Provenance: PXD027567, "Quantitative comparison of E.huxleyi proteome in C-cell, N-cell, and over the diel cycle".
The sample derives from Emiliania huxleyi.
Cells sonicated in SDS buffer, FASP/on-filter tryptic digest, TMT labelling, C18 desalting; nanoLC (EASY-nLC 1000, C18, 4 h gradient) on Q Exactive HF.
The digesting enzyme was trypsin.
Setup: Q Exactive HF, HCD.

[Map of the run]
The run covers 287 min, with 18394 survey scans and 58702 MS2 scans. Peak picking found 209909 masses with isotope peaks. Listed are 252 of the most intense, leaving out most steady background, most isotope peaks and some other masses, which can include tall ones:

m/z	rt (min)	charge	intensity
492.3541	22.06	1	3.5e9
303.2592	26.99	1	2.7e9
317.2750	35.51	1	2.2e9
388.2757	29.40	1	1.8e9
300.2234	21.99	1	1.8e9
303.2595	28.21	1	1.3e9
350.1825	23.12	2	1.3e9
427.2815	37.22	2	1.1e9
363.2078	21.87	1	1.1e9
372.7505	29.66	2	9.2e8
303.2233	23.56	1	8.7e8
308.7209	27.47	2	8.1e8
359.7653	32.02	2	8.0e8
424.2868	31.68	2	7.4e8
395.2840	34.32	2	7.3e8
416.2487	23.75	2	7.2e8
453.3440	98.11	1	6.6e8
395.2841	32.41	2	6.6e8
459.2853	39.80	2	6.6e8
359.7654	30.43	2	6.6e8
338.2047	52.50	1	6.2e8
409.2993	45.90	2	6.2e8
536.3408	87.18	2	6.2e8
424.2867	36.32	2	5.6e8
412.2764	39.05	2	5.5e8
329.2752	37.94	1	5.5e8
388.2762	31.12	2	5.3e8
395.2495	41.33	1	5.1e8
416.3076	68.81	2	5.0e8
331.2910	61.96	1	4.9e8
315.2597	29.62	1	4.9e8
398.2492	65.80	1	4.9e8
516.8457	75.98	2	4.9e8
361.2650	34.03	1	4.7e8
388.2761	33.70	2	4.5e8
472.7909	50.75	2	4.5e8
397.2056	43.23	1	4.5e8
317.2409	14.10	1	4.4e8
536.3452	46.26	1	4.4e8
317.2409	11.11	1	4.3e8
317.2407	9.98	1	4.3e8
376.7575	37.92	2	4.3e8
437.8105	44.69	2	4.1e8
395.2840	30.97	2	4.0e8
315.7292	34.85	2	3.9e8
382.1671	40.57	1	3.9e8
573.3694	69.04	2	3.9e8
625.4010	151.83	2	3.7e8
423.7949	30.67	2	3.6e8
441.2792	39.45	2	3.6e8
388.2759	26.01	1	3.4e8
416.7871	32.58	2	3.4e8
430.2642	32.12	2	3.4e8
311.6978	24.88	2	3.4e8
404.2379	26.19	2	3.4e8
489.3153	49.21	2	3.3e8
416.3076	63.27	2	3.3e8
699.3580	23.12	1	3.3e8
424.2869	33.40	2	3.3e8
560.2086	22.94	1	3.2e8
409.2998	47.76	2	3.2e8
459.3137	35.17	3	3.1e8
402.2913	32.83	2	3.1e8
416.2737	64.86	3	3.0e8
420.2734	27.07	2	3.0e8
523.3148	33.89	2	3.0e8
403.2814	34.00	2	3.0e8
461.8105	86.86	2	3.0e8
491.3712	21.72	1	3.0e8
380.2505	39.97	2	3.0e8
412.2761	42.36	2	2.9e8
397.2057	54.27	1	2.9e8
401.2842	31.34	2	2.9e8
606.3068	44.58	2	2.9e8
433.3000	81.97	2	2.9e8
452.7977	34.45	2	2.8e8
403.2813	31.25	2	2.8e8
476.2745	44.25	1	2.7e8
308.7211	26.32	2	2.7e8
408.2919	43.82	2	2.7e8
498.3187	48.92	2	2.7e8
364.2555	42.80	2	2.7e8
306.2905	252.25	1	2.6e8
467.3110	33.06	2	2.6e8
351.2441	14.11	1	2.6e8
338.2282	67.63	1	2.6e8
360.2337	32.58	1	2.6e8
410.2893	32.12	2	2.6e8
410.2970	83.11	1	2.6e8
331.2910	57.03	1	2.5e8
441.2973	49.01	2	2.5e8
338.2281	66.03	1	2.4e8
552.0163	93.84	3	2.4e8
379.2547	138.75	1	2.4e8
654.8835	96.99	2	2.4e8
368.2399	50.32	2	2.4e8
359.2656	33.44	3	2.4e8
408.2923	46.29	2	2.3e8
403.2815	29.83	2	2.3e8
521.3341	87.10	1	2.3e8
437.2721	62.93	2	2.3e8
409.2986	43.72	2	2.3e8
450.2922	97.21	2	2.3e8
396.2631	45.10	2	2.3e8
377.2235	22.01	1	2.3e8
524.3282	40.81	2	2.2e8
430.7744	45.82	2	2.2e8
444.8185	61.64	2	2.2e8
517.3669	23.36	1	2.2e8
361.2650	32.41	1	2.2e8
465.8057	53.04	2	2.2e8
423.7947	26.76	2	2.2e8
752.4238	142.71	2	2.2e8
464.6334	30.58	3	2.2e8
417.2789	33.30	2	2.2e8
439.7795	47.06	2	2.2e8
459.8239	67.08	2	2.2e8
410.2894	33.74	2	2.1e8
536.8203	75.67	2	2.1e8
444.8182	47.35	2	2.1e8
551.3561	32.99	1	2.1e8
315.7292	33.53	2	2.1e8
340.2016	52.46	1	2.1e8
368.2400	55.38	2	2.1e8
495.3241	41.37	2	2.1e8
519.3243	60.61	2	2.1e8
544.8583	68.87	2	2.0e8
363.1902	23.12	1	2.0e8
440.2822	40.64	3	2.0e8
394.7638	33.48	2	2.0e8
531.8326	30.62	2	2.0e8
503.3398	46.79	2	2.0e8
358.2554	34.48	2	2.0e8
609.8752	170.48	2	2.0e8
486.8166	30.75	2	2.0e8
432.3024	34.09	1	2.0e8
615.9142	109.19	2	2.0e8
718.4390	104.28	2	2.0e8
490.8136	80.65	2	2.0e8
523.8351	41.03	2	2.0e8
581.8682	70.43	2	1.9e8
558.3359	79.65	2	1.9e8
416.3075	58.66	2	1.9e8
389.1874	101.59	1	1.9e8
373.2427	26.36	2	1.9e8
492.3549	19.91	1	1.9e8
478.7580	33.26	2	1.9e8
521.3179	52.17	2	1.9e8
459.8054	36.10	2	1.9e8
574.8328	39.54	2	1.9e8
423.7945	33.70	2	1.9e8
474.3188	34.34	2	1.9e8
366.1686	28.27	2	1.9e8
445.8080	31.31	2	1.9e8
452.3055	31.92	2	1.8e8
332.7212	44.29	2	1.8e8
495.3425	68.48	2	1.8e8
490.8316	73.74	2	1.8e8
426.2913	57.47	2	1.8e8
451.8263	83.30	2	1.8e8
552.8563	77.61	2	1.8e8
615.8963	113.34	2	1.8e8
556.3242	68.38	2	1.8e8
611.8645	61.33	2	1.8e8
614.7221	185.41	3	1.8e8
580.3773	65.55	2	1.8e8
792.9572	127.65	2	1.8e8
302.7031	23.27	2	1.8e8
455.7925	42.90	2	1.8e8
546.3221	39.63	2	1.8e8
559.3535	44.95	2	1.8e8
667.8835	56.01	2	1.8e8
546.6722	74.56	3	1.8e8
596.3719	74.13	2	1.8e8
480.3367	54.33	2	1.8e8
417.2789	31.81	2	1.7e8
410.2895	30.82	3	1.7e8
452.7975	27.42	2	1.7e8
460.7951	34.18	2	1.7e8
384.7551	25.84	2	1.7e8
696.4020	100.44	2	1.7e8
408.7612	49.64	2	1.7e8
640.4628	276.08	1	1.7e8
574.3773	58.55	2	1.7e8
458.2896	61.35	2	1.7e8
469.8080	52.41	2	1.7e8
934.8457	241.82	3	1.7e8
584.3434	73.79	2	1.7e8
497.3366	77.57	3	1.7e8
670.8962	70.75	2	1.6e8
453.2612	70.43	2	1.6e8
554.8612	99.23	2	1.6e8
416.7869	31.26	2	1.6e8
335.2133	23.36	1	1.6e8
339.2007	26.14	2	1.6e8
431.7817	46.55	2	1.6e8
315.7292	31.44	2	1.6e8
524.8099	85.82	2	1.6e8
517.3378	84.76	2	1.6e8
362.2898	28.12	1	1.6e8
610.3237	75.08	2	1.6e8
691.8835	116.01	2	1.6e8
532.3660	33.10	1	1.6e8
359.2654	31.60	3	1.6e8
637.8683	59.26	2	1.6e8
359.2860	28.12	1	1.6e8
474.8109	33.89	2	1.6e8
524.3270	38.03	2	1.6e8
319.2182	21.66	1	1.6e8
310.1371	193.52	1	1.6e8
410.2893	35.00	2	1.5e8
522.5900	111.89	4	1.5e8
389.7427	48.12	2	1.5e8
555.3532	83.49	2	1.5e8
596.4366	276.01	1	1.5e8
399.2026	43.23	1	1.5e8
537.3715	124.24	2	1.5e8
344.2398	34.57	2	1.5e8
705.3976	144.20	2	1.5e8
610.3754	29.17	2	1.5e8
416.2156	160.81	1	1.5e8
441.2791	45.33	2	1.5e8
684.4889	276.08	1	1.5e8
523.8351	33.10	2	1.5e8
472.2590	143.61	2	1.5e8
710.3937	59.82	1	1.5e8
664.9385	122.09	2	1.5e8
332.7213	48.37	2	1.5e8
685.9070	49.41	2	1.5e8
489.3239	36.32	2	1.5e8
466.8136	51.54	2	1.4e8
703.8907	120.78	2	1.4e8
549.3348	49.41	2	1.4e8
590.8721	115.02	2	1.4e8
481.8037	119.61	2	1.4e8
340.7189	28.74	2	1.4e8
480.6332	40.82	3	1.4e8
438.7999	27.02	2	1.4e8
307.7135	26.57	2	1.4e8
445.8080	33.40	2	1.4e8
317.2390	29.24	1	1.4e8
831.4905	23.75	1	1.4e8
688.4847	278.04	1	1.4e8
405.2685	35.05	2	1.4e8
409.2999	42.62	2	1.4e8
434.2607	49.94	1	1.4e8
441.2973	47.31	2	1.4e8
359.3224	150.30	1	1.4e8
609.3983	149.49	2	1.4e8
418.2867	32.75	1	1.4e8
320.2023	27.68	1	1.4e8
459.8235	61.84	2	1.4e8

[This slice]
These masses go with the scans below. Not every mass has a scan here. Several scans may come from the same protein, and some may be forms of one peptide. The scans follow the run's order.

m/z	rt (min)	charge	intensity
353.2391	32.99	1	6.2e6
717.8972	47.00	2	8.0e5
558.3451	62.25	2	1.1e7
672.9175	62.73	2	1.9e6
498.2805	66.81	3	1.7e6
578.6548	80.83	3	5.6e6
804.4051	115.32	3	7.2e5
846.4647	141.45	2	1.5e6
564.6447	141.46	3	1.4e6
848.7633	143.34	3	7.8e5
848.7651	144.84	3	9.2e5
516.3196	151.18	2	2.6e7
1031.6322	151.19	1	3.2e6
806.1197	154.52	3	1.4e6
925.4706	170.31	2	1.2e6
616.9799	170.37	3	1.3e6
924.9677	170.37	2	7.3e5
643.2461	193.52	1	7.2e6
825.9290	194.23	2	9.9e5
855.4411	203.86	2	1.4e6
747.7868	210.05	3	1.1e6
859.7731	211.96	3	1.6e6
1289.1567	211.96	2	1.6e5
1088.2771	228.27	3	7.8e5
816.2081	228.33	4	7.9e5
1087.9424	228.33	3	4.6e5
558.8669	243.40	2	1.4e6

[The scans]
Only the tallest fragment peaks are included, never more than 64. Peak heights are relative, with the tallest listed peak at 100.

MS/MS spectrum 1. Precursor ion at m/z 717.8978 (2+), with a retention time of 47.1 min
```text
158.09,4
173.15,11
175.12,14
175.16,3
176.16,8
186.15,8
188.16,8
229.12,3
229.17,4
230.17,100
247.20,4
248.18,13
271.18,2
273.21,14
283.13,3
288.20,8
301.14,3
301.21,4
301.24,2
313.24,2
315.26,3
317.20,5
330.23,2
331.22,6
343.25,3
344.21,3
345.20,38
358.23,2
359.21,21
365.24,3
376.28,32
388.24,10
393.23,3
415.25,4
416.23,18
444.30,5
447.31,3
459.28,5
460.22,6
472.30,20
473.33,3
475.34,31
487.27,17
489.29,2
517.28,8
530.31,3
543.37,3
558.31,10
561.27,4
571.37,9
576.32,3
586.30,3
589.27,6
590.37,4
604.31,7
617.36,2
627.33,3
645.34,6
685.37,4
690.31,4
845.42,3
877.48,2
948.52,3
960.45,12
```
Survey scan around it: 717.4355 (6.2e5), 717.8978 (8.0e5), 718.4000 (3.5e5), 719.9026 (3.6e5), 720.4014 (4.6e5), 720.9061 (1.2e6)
ID: [TMT6plex]-DAAASAEDVK[TMT6plex], high
Peaks accounted for:
cleaved tag	230.17
a1	317.20
b1	345.20
y1	376.28
a2	388.24
b2	416.23
a3	459.28
y2	475.34
b3	487.27
a4	530.31
b4	558.31
y3	590.37
b5-H2O	627.33
b5	645.34
b7	845.42
y6	877.48
y7	948.52
b8	960.45

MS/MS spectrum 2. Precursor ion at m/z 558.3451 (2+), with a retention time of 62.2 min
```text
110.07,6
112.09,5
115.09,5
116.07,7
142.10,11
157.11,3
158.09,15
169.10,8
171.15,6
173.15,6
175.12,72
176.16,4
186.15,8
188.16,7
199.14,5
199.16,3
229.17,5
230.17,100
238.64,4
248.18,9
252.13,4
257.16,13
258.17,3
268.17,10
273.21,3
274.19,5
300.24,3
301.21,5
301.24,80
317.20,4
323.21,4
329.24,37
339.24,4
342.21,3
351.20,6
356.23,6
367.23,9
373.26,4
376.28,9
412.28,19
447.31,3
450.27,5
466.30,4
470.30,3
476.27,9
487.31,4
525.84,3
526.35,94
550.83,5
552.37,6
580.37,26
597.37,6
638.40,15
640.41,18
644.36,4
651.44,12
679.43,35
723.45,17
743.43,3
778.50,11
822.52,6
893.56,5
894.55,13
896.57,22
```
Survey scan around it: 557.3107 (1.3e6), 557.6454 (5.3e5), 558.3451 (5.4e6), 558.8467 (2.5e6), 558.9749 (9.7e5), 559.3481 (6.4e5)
ID: [TMT6plex]-VM[Oxidation]PAVVVR, high
Peaks accounted for:
imm(R-NH3)	112.09
y1-H2O	157.11
y1-NH3	158.09
y1	175.12
cleaved tag	230.17
y2-NH3	257.16
int. PAV	268.17
y2	274.19
a1	301.24
b1	329.24
y3-NH3	356.23
int. PAVV	367.23
y3	373.26
b2-CH4SO	412.28
int. PAVVV	466.30
b2	476.27
precursor-CH4SO^2+	526.35
b4-CH4SO	580.37
y6	640.41
b4	644.36
b5-CH4SO	679.43
y7-CH4SO	723.45
b5	743.43
b6-CH4SO	778.50

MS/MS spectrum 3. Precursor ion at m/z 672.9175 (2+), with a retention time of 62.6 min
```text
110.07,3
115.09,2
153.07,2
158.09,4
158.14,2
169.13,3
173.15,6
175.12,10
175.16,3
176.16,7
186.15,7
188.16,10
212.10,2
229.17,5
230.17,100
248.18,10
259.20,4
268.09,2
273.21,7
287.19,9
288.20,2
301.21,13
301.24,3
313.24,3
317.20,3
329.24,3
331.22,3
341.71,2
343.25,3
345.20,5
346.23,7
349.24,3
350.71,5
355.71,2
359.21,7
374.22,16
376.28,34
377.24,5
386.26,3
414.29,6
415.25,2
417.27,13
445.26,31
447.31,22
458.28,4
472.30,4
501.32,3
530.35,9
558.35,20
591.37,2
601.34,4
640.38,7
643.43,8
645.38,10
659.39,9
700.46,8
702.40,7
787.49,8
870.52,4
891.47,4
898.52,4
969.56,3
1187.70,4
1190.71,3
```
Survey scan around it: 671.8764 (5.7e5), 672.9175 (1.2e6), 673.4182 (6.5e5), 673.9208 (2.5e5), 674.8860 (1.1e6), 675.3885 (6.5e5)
ID: [TMT6plex]-GSAISGPVAK[TMT6plex], high
Peaks accounted for:
cleaved tag	230.17
a1	259.20
b1	287.19
a2	346.23
b2	374.22
y1	376.28
a3	417.27
b3	445.26
y2	447.31
a4	530.35
b4	558.35
y4	643.43
b5	645.38
y5	700.46
b6	702.40
y6	787.49
a8	870.52
b8	898.52
b9	969.56

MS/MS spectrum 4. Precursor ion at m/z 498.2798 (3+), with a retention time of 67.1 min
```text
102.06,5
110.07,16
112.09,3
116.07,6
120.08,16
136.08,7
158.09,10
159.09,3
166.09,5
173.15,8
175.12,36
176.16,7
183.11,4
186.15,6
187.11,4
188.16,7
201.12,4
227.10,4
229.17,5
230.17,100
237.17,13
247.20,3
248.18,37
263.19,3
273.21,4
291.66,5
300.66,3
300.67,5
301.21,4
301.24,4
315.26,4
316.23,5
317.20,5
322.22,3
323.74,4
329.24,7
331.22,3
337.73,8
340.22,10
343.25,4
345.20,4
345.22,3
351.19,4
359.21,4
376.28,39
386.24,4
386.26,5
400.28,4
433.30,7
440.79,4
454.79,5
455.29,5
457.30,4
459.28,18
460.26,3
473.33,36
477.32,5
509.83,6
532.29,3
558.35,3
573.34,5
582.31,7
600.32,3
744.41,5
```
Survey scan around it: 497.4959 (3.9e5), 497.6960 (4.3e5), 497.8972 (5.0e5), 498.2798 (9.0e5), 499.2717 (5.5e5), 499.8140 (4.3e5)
ID: none found

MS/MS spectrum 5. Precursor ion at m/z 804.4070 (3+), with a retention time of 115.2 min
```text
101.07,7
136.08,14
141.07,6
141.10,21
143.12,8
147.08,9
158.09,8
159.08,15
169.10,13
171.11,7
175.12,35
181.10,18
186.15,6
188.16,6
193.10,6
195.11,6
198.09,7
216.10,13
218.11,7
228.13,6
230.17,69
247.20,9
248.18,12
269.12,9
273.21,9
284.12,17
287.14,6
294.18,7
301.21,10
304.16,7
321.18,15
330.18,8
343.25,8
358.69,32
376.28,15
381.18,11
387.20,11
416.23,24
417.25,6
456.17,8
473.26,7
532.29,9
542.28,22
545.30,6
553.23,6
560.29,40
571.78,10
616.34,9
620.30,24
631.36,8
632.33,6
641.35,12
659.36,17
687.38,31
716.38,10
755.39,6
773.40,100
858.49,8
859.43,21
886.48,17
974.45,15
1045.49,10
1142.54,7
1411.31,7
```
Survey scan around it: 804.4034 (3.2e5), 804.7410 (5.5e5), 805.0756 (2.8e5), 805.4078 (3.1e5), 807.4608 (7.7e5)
ID: [TMT6plex]-ADGSVGGLASQPPADGDAAQLER, high
Peaks accounted for:
imm(Q)	101.07
int. AS-H2O	141.07
int. PA-CO	141.10
int. GL-CO	143.12
y1-NH3	158.09
int. AS	159.08
int. PA	169.10
int. GL	171.11
y1	175.12
int. PP	195.11
int. SQ-H2O	198.09
int. SQ	216.10
int. GGL	228.13
cleaved tag	230.17
a1	273.21
int. PAD	284.12
y2-NH3	287.14
b1	301.21
y2	304.16
int. PPAD	381.18
b2	416.23
y3	417.25
int. PADGD	456.17
b3	473.26
a4	532.29
b4-H2O	542.28
y4	545.30
int. PPADGD	553.23
b4	560.29
y11^2+	571.78
y5	616.34
y12^2+	620.30
a5	631.36
b5-H2O	641.35
b5	659.36
y6	687.38
b6	716.38
b7-H2O	755.39
b7	773.40
a8	858.49
y8	859.43
b8	886.48
y9	974.45
y10	1045.49
y11	1142.54

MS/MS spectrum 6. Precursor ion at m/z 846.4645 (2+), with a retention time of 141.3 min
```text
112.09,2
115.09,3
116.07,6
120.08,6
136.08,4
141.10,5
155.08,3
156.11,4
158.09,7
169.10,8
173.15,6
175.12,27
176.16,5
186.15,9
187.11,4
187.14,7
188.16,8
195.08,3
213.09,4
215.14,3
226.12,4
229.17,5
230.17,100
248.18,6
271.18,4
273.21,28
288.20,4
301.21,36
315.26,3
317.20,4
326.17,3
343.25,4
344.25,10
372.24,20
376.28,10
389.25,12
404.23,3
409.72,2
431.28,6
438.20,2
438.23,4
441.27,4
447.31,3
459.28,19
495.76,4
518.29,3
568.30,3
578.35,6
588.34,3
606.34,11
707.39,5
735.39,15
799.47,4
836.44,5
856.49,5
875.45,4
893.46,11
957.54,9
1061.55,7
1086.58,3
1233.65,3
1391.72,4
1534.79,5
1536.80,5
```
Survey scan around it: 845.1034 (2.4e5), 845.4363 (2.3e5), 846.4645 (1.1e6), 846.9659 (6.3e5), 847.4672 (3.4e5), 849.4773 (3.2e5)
ID: [TMT6plex]-AASFETGPAIETLR, high
Peaks accounted for:
imm(R-NH3)	112.09
imm(F)	120.08
int. PA-CO	141.10
int. GP	155.08
y1-NH3	158.09
int. PA	169.10
y1	175.12
int. TL-CO	187.14
int. TL	215.14
int. GPA	226.12
cleaved tag	230.17
y2-NH3	271.18
a1	273.21
y2	288.20
b1	301.21
a2	344.25
b2	372.24
y3	389.25
a3	431.28
b3-H2O	441.27
b3	459.28
y4	518.29
a4	578.35
b4-H2O	588.34
b4	606.34
a5	707.39
b5	735.39
y7	799.47
b6	836.44
y8	856.49
b7-H2O	875.45
b7	893.46
y9	957.54
b9	1061.55
y10	1086.58
y11	1233.65
y13	1391.72

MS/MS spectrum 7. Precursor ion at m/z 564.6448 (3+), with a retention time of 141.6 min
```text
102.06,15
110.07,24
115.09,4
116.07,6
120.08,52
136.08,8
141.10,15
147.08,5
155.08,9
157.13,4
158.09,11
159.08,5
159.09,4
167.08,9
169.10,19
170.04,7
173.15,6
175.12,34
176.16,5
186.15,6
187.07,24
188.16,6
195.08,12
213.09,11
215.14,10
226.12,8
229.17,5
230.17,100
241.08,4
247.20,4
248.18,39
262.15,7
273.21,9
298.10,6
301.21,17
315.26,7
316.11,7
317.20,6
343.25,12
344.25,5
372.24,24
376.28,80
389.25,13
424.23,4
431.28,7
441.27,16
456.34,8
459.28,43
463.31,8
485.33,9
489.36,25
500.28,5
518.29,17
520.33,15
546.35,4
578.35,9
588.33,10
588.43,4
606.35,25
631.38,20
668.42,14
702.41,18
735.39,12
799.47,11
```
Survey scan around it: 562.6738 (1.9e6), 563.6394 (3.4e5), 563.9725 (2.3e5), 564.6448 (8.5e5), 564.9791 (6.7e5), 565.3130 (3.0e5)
Same neutral mass as scan 6, at another charge and at about the same time. The peaks in common include scan 6's b2, b3, b4, b5, y1, y3, y4 and y7.
ID: [TMT6plex]-AASFETGPAIETLR, high
Peaks accounted for:
imm(E)	102.06
imm(F)	120.08
y1-NH3	158.09
y1	175.12
int. GPA	226.12
cleaved tag	230.17
a1	273.21
b1	301.21
a2	344.25
b2	372.24
y3	389.25
a3	431.28
b3-H2O	441.27
b3	459.28
y4-H2O	500.28
y4	518.29
a4	578.35
b4-H2O	588.33
b4	606.35
y5	631.38
y6	702.41
b5	735.39
y7	799.47

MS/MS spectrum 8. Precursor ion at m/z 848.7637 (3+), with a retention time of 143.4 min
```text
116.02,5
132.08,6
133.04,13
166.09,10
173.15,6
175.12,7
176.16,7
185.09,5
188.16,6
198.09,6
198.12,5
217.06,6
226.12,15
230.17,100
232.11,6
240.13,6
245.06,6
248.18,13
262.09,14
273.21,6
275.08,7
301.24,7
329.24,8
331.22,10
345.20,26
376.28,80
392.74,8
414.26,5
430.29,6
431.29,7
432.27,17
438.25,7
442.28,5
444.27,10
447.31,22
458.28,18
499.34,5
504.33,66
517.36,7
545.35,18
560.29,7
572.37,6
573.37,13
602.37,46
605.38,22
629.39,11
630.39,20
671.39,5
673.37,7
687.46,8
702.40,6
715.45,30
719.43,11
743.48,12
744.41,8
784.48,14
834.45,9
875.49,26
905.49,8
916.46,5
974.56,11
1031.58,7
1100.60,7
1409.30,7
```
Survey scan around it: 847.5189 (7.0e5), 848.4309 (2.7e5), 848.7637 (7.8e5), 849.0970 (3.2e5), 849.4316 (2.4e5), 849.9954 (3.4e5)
ID: [TMT6plex]-TTLGLC[Carbamidomethyl]VGSVM[Oxidation]NC[Carbamidomethyl]ADNTGAK[TMT6plex] as its M+1 isotope, high
Peaks accounted for:
imm(C(cam))	133.04
cleaved tag	230.17
int. M[Oxidation]N	262.09
int. NC[Carbamidomethyl]	275.08
b1	331.22
y1	376.28
b2-H2O	414.26
y2-NH3	430.29
b2	432.27
y2	447.31
y3	504.33
a3	517.36
b3	545.35
b4	602.37
y4	605.38
a5	687.46
y5-NH3	702.40
b5	715.45
y5	719.43
y6	834.45
b6	875.49
y7	905.49
b7	974.56
b8	1031.58
b9-H2O	1100.60

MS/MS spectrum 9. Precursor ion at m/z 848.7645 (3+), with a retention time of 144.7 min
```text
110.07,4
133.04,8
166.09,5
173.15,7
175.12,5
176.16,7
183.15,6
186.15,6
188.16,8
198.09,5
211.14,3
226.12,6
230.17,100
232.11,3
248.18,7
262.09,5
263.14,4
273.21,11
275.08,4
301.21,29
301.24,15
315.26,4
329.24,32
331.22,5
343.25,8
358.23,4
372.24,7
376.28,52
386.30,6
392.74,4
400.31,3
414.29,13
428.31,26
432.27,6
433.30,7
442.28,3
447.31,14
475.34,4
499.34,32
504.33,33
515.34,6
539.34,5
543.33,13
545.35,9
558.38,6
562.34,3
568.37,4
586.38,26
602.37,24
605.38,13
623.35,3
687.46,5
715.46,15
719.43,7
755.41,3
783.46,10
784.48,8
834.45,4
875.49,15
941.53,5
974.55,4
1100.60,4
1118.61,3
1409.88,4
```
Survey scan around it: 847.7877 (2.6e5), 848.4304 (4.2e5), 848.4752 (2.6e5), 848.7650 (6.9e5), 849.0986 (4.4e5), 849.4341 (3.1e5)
ID: [TMT6plex]-TTLGLC[Carbamidomethyl]VGSVM[Oxidation]NC[Carbamidomethyl]ADNTGAK[TMT6plex] as its M+1 isotope, high
Peaks accounted for:
imm(C(cam))	133.04
cleaved tag	230.17
b1	331.22
y1	376.28
b2	432.27
y2	447.31
y3	504.33
b3	545.35
b4	602.37
y4	605.38
a5	687.46
b5	715.46
y5	719.43
y6	834.45
b6	875.49
b7	974.55
b9-H2O	1100.60
b9	1118.61

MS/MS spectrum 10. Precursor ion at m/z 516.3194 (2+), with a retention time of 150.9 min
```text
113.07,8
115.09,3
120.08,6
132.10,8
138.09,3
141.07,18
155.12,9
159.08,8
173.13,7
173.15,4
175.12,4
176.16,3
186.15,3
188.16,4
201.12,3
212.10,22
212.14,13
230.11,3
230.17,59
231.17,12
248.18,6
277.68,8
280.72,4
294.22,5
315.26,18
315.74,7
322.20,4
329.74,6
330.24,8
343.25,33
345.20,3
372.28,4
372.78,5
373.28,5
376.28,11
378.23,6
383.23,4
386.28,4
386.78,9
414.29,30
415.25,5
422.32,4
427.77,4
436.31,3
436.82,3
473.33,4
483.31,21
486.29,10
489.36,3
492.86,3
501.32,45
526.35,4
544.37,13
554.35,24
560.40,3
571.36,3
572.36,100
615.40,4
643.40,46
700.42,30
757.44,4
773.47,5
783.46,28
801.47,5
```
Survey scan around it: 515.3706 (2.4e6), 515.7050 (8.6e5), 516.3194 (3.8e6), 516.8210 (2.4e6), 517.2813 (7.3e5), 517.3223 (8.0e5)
ID: [TMT6plex]-IASAAGTVL, high
Peaks accounted for:
y1	132.10
int. AS-H2O	141.07
int. AS	159.08
int. TV-CO	173.13
int. TV	201.12
int. ASA-H2O	212.10
int. ASA	230.11
cleaved tag	230.17
y2	231.17
a1	315.26
b1	343.25
b2	414.29
a3	473.33
b3-H2O	483.31
b3	501.32
a4	544.37
b4-H2O	554.35
b4	572.36
a5	615.40
b5	643.40
b6	700.42
a7	773.47
b7-H2O	783.46
b7	801.47

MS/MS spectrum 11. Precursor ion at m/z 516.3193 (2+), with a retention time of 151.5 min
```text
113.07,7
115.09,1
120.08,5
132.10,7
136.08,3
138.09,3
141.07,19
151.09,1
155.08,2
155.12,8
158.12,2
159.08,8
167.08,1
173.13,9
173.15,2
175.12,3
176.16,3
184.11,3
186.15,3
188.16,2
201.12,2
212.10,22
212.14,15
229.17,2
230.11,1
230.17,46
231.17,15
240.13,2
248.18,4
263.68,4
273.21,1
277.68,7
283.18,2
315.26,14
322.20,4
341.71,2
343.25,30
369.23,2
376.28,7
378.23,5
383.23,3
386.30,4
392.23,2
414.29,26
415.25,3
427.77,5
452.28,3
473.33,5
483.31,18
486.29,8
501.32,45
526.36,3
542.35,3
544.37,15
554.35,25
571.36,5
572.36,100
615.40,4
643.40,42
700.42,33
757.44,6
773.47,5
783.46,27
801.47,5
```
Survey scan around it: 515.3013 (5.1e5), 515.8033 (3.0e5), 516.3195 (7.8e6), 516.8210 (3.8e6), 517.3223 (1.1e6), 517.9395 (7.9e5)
The same precursor as scan 10. Shared peaks include scan 10's b2, b3, b4, b5, b6, b7, y1 and y2.
ID: [TMT6plex]-IASAAGTVL, high
Peaks accounted for:
y1	132.10
int. AS-H2O	141.07
int. AS	159.08
int. TV-CO	173.13
int. TV	201.12
int. ASA-H2O	212.10
int. ASA	230.11
cleaved tag	230.17
y2	231.17
a1	315.26
b1	343.25
a2	386.30
b2	414.29
a3	473.33
b3-H2O	483.31
b3	501.32
a4	544.37
b4-H2O	554.35
b4	572.36
a5	615.40
b5	643.40
b6	700.42
a7	773.47
b7-H2O	783.46
b7	801.47

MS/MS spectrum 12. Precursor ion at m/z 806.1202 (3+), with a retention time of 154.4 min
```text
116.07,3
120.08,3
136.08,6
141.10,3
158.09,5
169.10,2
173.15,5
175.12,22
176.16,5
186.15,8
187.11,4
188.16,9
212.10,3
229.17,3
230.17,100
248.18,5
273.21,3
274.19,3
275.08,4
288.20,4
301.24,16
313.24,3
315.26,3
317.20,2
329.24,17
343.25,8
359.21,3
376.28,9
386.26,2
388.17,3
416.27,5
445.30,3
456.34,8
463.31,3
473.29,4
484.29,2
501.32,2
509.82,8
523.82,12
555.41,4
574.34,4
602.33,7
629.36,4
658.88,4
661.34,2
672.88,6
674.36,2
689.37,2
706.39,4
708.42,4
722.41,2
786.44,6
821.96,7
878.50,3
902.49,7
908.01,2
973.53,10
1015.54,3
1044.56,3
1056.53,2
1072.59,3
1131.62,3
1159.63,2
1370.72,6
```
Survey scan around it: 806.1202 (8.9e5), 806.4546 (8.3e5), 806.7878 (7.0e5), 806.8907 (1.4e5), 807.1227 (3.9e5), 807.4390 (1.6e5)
ID: [TMT6plex]-VSGESK[TMT6plex]PNSVAGAIC[Carbamidomethyl]NIVR, high
Peaks accounted for:
y1-NH3	158.09
int. SV-H2O	169.10
y1	175.12
int. SV	187.11
int. PN	212.10
cleaved tag	230.17
y2	274.19
int. C[Carbamidomethyl]N	275.08
a1	301.24
b1	329.24
int. IC[Carbamidomethyl]N	388.17
b2	416.27
a3	445.30
b3	473.29
y4-NH3	484.29
y4	501.32
b6^2+	523.82
a4	574.34
b4	602.33
b8^2+	629.36
y5	661.34
b9^2+	672.88
b5	689.37
b10^2+	722.41
b12^2+	786.44
b13^2+	821.96
b14^2+	878.50
y8	902.49
y15^2+	908.01
y9	973.53
b16^2+	1015.54
y18^2+	1044.56
y10	1072.59
y11	1159.63
y13	1370.72

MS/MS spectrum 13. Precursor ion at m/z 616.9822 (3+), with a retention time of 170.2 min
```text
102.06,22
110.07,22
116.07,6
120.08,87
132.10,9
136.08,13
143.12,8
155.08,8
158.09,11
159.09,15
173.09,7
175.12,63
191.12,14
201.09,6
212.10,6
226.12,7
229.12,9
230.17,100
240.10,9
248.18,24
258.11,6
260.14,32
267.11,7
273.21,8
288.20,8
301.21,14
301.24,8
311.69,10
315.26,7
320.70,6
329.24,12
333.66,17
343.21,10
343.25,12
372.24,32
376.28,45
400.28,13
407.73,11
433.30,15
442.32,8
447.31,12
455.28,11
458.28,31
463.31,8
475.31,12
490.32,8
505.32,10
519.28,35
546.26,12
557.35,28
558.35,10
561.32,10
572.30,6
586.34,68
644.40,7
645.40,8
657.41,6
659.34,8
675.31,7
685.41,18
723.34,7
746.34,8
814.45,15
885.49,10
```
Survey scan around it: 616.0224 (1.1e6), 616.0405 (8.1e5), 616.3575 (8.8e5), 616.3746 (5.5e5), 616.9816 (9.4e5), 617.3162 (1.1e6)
ID: [TMT6plex]-LDQVEAAFAEQQDR, high
Peaks accounted for:
imm(E)	102.06
imm(F)	120.08
y1-NH3	158.09
y1	175.12
cleaved tag	230.17
a1	315.26
b1	343.25
b2	458.28
y4	546.26
a3	558.35
b3	586.34
a4	657.41
y5	675.31
b4	685.41
y6	746.34
b5	814.45
b6	885.49

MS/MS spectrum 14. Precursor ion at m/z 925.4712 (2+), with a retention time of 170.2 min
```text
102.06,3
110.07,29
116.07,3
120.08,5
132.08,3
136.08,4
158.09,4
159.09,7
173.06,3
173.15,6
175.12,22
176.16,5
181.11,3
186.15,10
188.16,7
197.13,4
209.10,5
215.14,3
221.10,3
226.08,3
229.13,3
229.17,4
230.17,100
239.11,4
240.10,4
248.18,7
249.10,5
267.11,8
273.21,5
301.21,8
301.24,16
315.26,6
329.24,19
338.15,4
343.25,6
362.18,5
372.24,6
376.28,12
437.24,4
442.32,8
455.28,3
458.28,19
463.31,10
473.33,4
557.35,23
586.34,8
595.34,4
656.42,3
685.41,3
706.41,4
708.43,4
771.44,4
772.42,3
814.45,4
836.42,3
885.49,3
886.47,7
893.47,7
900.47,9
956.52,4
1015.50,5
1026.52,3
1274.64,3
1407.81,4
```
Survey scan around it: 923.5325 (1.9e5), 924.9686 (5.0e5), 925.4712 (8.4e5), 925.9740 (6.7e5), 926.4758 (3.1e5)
ID: [TMT6plex]-LDQVEAAFAEQQDR as its M+1 isotope, high
Peaks accounted for:
imm(E)	102.06
imm(F)	120.08
y1-NH3	158.09
y1	175.12
cleaved tag	230.17
a1	315.26
b1	343.25
b2	458.28
b3	586.34
b4	685.41
b5	814.45
b6	885.49
b7	956.52

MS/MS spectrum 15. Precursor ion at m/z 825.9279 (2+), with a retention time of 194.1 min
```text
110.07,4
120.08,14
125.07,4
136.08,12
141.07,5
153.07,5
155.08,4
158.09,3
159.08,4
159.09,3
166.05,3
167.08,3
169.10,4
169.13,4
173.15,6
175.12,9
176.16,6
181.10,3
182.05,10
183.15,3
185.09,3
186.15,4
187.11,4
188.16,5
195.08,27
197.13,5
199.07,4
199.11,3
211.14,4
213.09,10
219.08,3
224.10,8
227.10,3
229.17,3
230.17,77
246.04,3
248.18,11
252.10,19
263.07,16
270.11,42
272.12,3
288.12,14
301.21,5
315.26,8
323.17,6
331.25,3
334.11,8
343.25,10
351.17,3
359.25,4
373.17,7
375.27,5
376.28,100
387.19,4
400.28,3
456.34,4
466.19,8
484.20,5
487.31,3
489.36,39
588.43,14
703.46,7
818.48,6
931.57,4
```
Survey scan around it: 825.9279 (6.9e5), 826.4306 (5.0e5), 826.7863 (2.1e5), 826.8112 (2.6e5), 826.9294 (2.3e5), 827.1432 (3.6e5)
ID: [Acetyl]-STGVDM[Oxidation]ALDDVIK[TMT6plex], high
Peaks accounted for:
b2-H2O	213.09
cleaved tag	230.17
b3-H2O	270.11
int. GVD	272.12
b3	288.12
int. DM[Oxidation]A	334.11
y1-NH3	359.25
int. TGVD	373.17
y1	376.28
b4	387.19
b5-H2O	484.20
y2	489.36
y3	588.43
y4	703.46
y5	818.48
y6	931.57

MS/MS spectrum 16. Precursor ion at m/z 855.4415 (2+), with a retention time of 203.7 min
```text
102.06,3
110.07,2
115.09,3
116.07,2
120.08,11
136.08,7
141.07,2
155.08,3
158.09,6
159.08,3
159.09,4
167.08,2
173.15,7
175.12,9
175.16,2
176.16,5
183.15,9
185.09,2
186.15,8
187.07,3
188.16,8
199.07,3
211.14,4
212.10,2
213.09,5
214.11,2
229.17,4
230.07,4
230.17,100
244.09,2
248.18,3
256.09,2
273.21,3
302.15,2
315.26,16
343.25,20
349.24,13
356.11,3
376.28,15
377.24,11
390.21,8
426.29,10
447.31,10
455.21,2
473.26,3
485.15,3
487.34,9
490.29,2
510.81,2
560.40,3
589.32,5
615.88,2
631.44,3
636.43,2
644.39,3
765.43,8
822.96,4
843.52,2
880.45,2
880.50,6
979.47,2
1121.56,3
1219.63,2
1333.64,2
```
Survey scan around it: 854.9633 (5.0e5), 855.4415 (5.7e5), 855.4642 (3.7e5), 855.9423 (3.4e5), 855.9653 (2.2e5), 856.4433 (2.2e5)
ID: [TMT6plex]-FPDFNELVEGASR, low
Peaks accounted for:
imm(E)	102.06
imm(F)	120.08
y1-NH3	158.09
y1	175.12
cleaved tag	230.17
a1	349.24
b1	377.24
y4	390.21
b3	589.32
b6	979.47
y10	1121.56
y12	1333.64

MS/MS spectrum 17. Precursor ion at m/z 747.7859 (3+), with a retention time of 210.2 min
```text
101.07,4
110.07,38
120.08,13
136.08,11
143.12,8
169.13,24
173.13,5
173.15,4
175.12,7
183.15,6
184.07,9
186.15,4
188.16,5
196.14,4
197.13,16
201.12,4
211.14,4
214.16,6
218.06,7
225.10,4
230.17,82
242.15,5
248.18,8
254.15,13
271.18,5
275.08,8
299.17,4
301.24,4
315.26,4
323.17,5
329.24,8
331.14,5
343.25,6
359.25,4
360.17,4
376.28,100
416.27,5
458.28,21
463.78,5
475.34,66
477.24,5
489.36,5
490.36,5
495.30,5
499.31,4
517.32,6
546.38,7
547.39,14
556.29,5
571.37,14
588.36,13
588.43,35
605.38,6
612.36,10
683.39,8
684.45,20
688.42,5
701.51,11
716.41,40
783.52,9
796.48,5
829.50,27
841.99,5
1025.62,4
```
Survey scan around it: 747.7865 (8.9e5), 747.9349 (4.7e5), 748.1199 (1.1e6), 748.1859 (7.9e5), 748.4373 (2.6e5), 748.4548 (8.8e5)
ID: [TMT6plex]-VSTAQLPVGC[Carbamidomethyl]GIQLIVK[TMT6plex], high
Peaks accounted for:
imm(Q)	101.07
int. PV-CO	169.13
int. LP-CO	183.15
int. PV	197.13
int. LP	211.14
int. QL-CO	214.16
int. GC[Carbamidomethyl]	218.06
cleaved tag	230.17
int. QL	242.15
int. PVG	254.15
int. GC[Carbamidomethyl]G	275.08
int. GIQ	299.17
a1	301.24
b1	329.24
int. C[Carbamidomethyl]GI	331.14
y1-NH3	359.25
y1	376.28
b2	416.27
y2	475.34
b3-H2O	499.31
b3	517.32
b4	588.36
y3	588.43
a5	688.42
y4	701.51
b5	716.41
b6	829.50
b8	1025.62

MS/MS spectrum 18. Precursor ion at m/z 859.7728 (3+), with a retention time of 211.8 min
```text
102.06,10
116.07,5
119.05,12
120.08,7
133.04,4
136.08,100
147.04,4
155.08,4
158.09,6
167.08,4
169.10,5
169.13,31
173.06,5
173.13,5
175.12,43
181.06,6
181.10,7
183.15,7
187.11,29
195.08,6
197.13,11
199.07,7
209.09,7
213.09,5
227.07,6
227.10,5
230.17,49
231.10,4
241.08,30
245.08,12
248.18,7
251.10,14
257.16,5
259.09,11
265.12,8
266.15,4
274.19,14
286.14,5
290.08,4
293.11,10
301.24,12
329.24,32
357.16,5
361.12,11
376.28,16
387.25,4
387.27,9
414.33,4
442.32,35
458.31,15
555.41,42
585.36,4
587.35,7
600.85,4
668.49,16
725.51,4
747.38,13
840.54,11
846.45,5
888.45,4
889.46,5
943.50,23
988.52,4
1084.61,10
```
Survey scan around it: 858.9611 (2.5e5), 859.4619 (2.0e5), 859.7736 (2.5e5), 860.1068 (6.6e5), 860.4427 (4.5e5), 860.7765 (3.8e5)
ID: [TMT6plex]-VILLGDEDYEEEPVC[Carbamidomethyl]EALVR, high
Peaks accounted for:
imm(E)	102.06
imm(C(cam))	133.04
imm(Y)	136.08
y1-NH3	158.09
int. PV-CO	169.13
int. GD	173.06
y1	175.12
int. PV	197.13
int. EP-H2O	209.09
int. DE-H2O	227.07
int. EP	227.10
cleaved tag	230.17
int. EE-CO	231.10
int. EE-H2O	241.08
int. DE	245.08
y2-NH3	257.16
int. EE	259.09
int. YE-CO	265.12
y2	274.19
int. LGD	286.14
int. C[Carbamidomethyl]E	290.08
int. YE	293.11
a1	301.24
b1	329.24
int. PVC[Carbamidomethyl]	357.16
int. C[Carbamidomethyl]EA	361.12
y3	387.27
a2	414.33
b2	442.32
y4	458.31
b3	555.41
y5	587.35
b4	668.49
b5	725.51
y6	747.38
b6	840.54
y7	846.45
y8	943.50
b8	1084.61

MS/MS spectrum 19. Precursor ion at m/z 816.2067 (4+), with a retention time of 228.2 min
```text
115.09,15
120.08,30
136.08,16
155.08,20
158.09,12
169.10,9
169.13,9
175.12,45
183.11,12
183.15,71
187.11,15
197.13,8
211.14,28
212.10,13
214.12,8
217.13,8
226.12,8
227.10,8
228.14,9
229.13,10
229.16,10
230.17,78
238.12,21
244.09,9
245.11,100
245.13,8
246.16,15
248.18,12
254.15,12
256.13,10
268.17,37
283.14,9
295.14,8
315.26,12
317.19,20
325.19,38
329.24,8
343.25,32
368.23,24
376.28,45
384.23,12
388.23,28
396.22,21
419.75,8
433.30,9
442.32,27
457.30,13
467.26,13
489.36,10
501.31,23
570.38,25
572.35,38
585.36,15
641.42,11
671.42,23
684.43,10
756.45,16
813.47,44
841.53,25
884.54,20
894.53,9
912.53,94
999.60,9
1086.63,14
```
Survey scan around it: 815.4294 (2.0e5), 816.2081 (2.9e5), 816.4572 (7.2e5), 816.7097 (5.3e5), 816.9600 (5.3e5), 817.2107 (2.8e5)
ID: [TMT6plex]-LVQADGVPLGGAAATGPGTEALSSAGLVALAAAR, high
Peaks accounted for:
y1-NH3	158.09
y1	175.12
int. GPG	212.10
int. AAA	214.12
int. LGG	228.14
y2-NH3	229.13
cleaved tag	230.17
int. TGP-H2O	238.12
int. ADG	244.09
y2	246.16
int. GVP	254.15
int. TGP	256.13
int. PLG	268.17
a1	315.26
y3	317.19
int. PLGG	325.19
b1	343.25
y4	388.23
int. PLGGA	396.22
b2	442.32
int. PLGGAA	467.26
y5	501.31
b3	570.38
y6	572.35
b4	641.42
y7	671.42
b5	756.45
b6	813.47
y9	841.53
a7	884.54
b7-H2O	894.53
b7	912.53
y11	999.60
y12	1086.63

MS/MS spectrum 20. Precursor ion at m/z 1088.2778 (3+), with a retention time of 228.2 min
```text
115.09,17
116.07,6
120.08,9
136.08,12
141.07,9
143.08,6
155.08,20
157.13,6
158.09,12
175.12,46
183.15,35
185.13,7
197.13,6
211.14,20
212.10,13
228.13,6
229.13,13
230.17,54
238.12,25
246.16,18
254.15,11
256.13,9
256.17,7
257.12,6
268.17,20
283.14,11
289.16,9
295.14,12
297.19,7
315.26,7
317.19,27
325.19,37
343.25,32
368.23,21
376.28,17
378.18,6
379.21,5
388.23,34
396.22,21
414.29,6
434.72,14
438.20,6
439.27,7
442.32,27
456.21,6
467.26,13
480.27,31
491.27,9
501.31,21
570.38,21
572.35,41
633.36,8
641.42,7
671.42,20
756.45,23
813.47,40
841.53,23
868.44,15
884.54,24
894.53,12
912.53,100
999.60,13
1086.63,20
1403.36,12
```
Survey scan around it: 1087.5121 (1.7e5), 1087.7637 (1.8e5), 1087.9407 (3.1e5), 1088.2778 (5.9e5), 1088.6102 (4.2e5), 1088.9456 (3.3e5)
ID: [TMT6plex]-LVQADGVPLGGAAATGPGTEALSSAGLVALAAAR as its M+1 isotope, high
Peaks accounted for:
int. AA-CO	115.09
int. AA	143.08
int. GP	155.08
int. AL-CO	157.13
y1-NH3	158.09
y1	175.12
int. PL-CO	183.15
int. AL	185.13
int. VP	197.13
int. PL	211.14
int. GPG	212.10
int. VQ	228.13
y2-NH3	229.13
cleaved tag	230.17
int. TGP-H2O	238.12
y2	246.16
int. GVP	254.15
int. TGP	256.13
int. ALA	256.17
int. GGAA	257.12
int. PLG	268.17
a1	315.26
y3	317.19
int. PLGG	325.19
b1	343.25
y4	388.23
int. PLGGA	396.22
b2	442.32
int. PGTEA	456.21
int. PLGGAA	467.26
y5	501.31
b3	570.38
y6	572.35
b4	641.42
y7	671.42
b5	756.45
b6	813.47
y9	841.53
a7	884.54
b7-H2O	894.53
b7	912.53
y11	999.60
y12	1086.63

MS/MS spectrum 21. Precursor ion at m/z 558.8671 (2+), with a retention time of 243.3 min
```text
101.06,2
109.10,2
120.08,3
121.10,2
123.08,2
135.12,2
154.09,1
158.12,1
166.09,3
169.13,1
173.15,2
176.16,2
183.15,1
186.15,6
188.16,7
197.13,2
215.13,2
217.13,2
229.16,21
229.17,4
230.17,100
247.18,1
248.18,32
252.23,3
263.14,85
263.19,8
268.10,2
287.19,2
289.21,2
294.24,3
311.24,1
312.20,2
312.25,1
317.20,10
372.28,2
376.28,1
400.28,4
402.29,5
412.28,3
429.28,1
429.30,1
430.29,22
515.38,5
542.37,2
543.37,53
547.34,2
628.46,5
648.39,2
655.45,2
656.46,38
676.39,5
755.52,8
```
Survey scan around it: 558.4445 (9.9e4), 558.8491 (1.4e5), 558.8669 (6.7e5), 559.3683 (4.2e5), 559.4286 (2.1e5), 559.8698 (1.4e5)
ID: [TMT6plex]-SLLIVVPF, high
Peaks accounted for:
imm(F)	120.08
y1	166.09
int. VP-CO	169.13
int. VP	197.13
cleaved tag	230.17
y2	263.14
a1	289.21
b1	317.20
a2	402.29
b2-H2O	412.28
b2	430.29
a3	515.38
b3	543.37
a4	628.46
b4	656.46
b5	755.52

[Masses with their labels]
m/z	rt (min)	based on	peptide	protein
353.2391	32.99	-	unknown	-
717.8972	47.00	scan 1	[TMT6plex]-DAAASAEDVK[TMT6plex]	Uncharacterized protein (A0A7S3WI42)
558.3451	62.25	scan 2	[TMT6plex]-VM[Oxidation]PAVVVR	60S ribosomal protein L23 (R1FB35)
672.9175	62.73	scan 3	[TMT6plex]-GSAISGPVAK[TMT6plex]	60S ribosomal protein L23 (R1FB35)
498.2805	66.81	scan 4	unknown	-
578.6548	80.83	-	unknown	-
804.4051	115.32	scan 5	[TMT6plex]-ADGSVGGLASQPPADGDAAQLER	Uncharacterized protein (A0A7S3RPW7)
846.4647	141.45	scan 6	[TMT6plex]-AASFETGPAIETLR	Uncharacterized protein (A0A7S3RPW7)
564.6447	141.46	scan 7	[TMT6plex]-AASFETGPAIETLR	Uncharacterized protein (A0A7S3RPW7)
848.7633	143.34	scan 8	[TMT6plex]-TTLGLC[Carbamidomethyl]VGSVM[Oxidation]NC[Carbamidomethyl]ADNTGAK[TMT6plex] as its M+1 isotope	60S ribosomal protein L23 (R1FB35)
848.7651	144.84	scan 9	[TMT6plex]-TTLGLC[Carbamidomethyl]VGSVM[Oxidation]NC[Carbamidomethyl]ADNTGAK[TMT6plex] as its M+1 isotope	60S ribosomal protein L23 (R1FB35)
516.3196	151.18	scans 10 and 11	[TMT6plex]-IASAAGTVL	60S ribosomal protein L23 (R1FB35)
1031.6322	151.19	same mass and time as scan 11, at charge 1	[TMT6plex]-IASAAGTVL	60S ribosomal protein L23 (R1FB35)
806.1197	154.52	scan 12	[TMT6plex]-VSGESK[TMT6plex]PNSVAGAIC[Carbamidomethyl]NIVR	Uncharacterized protein (R1DC59)
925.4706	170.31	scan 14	[TMT6plex]-LDQVEAAFAEQQDR as its M+1 isotope	Uncharacterized protein (A0A7S3WI42)
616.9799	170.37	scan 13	[TMT6plex]-LDQVEAAFAEQQDR	Uncharacterized protein (A0A7S3WI42)
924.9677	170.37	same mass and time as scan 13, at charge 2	[TMT6plex]-LDQVEAAFAEQQDR	Uncharacterized protein (A0A7S3WI42)
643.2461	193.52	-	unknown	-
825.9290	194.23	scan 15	[Acetyl]-STGVDM[Oxidation]ALDDVIK[TMT6plex]	Uncharacterized protein (R1DC59)
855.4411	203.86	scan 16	[TMT6plex]-FPDFNELVEGASR (uncertain)	Uncharacterized protein (A0A7S3W3U1), if the peptide is right
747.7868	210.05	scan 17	[TMT6plex]-VSTAQLPVGC[Carbamidomethyl]GIQLIVK[TMT6plex]	Uncharacterized protein (A0A7S3RPW7)
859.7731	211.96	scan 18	[TMT6plex]-VILLGDEDYEEEPVC[Carbamidomethyl]EALVR	Adaptor protein ClpS core domain-containing protein (R1BYU2)
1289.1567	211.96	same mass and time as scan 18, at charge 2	[TMT6plex]-VILLGDEDYEEEPVC[Carbamidomethyl]EALVR	Adaptor protein ClpS core domain-containing protein (R1BYU2)
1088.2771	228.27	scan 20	[TMT6plex]-LVQADGVPLGGAAATGPGTEALSSAGLVALAAAR as its M+1 isotope	Uncharacterized protein (A0A7S3RPW7)
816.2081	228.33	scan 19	[TMT6plex]-LVQADGVPLGGAAATGPGTEALSSAGLVALAAAR	Uncharacterized protein (A0A7S3RPW7)
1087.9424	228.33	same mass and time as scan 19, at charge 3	[TMT6plex]-LVQADGVPLGGAAATGPGTEALSSAGLVALAAAR	Uncharacterized protein (A0A7S3RPW7)
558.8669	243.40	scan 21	[TMT6plex]-SLLIVVPF	Adaptor protein ClpS core domain-containing protein (R1BYU2)

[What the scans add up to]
- Scans 1, 13 and 14: 2 peptides of Uncharacterized protein (EHUX00137_LOCUS22040, A0A7S3WI42). These scans cover residues 190-199 and 212-225 of its 290 residues.
- Scans 2, 3, 8, 9, 10 and 11: 4 peptides of 60S ribosomal protein L23 (EMIHUDRAFT_418142, R1FB35). These scans cover residues 16-35, 76-83, 115-124 and 133-141 of its 141 residues.
- Scans 5, 6, 7, 17, 19 and 20: 4 peptides of Uncharacterized protein (EHUX00137_LOCUS5235, A0A7S3RPW7). These scans cover residues 250-263, 331-347, 365-387 and 402-435 of its 448 residues.
- Scans 12 and 15: 2 peptides of Uncharacterized protein (EMIHUDRAFT_364165, R1DC59). These scans cover residues 2-14 and 73-91 of its 145 residues.
- Scans 18 and 21: 2 peptides of Adaptor protein ClpS core domain-containing protein (EMIHUDRAFT_103368, R1BYU2). These scans cover residues 85-104 and 126-133 of its 157 residues.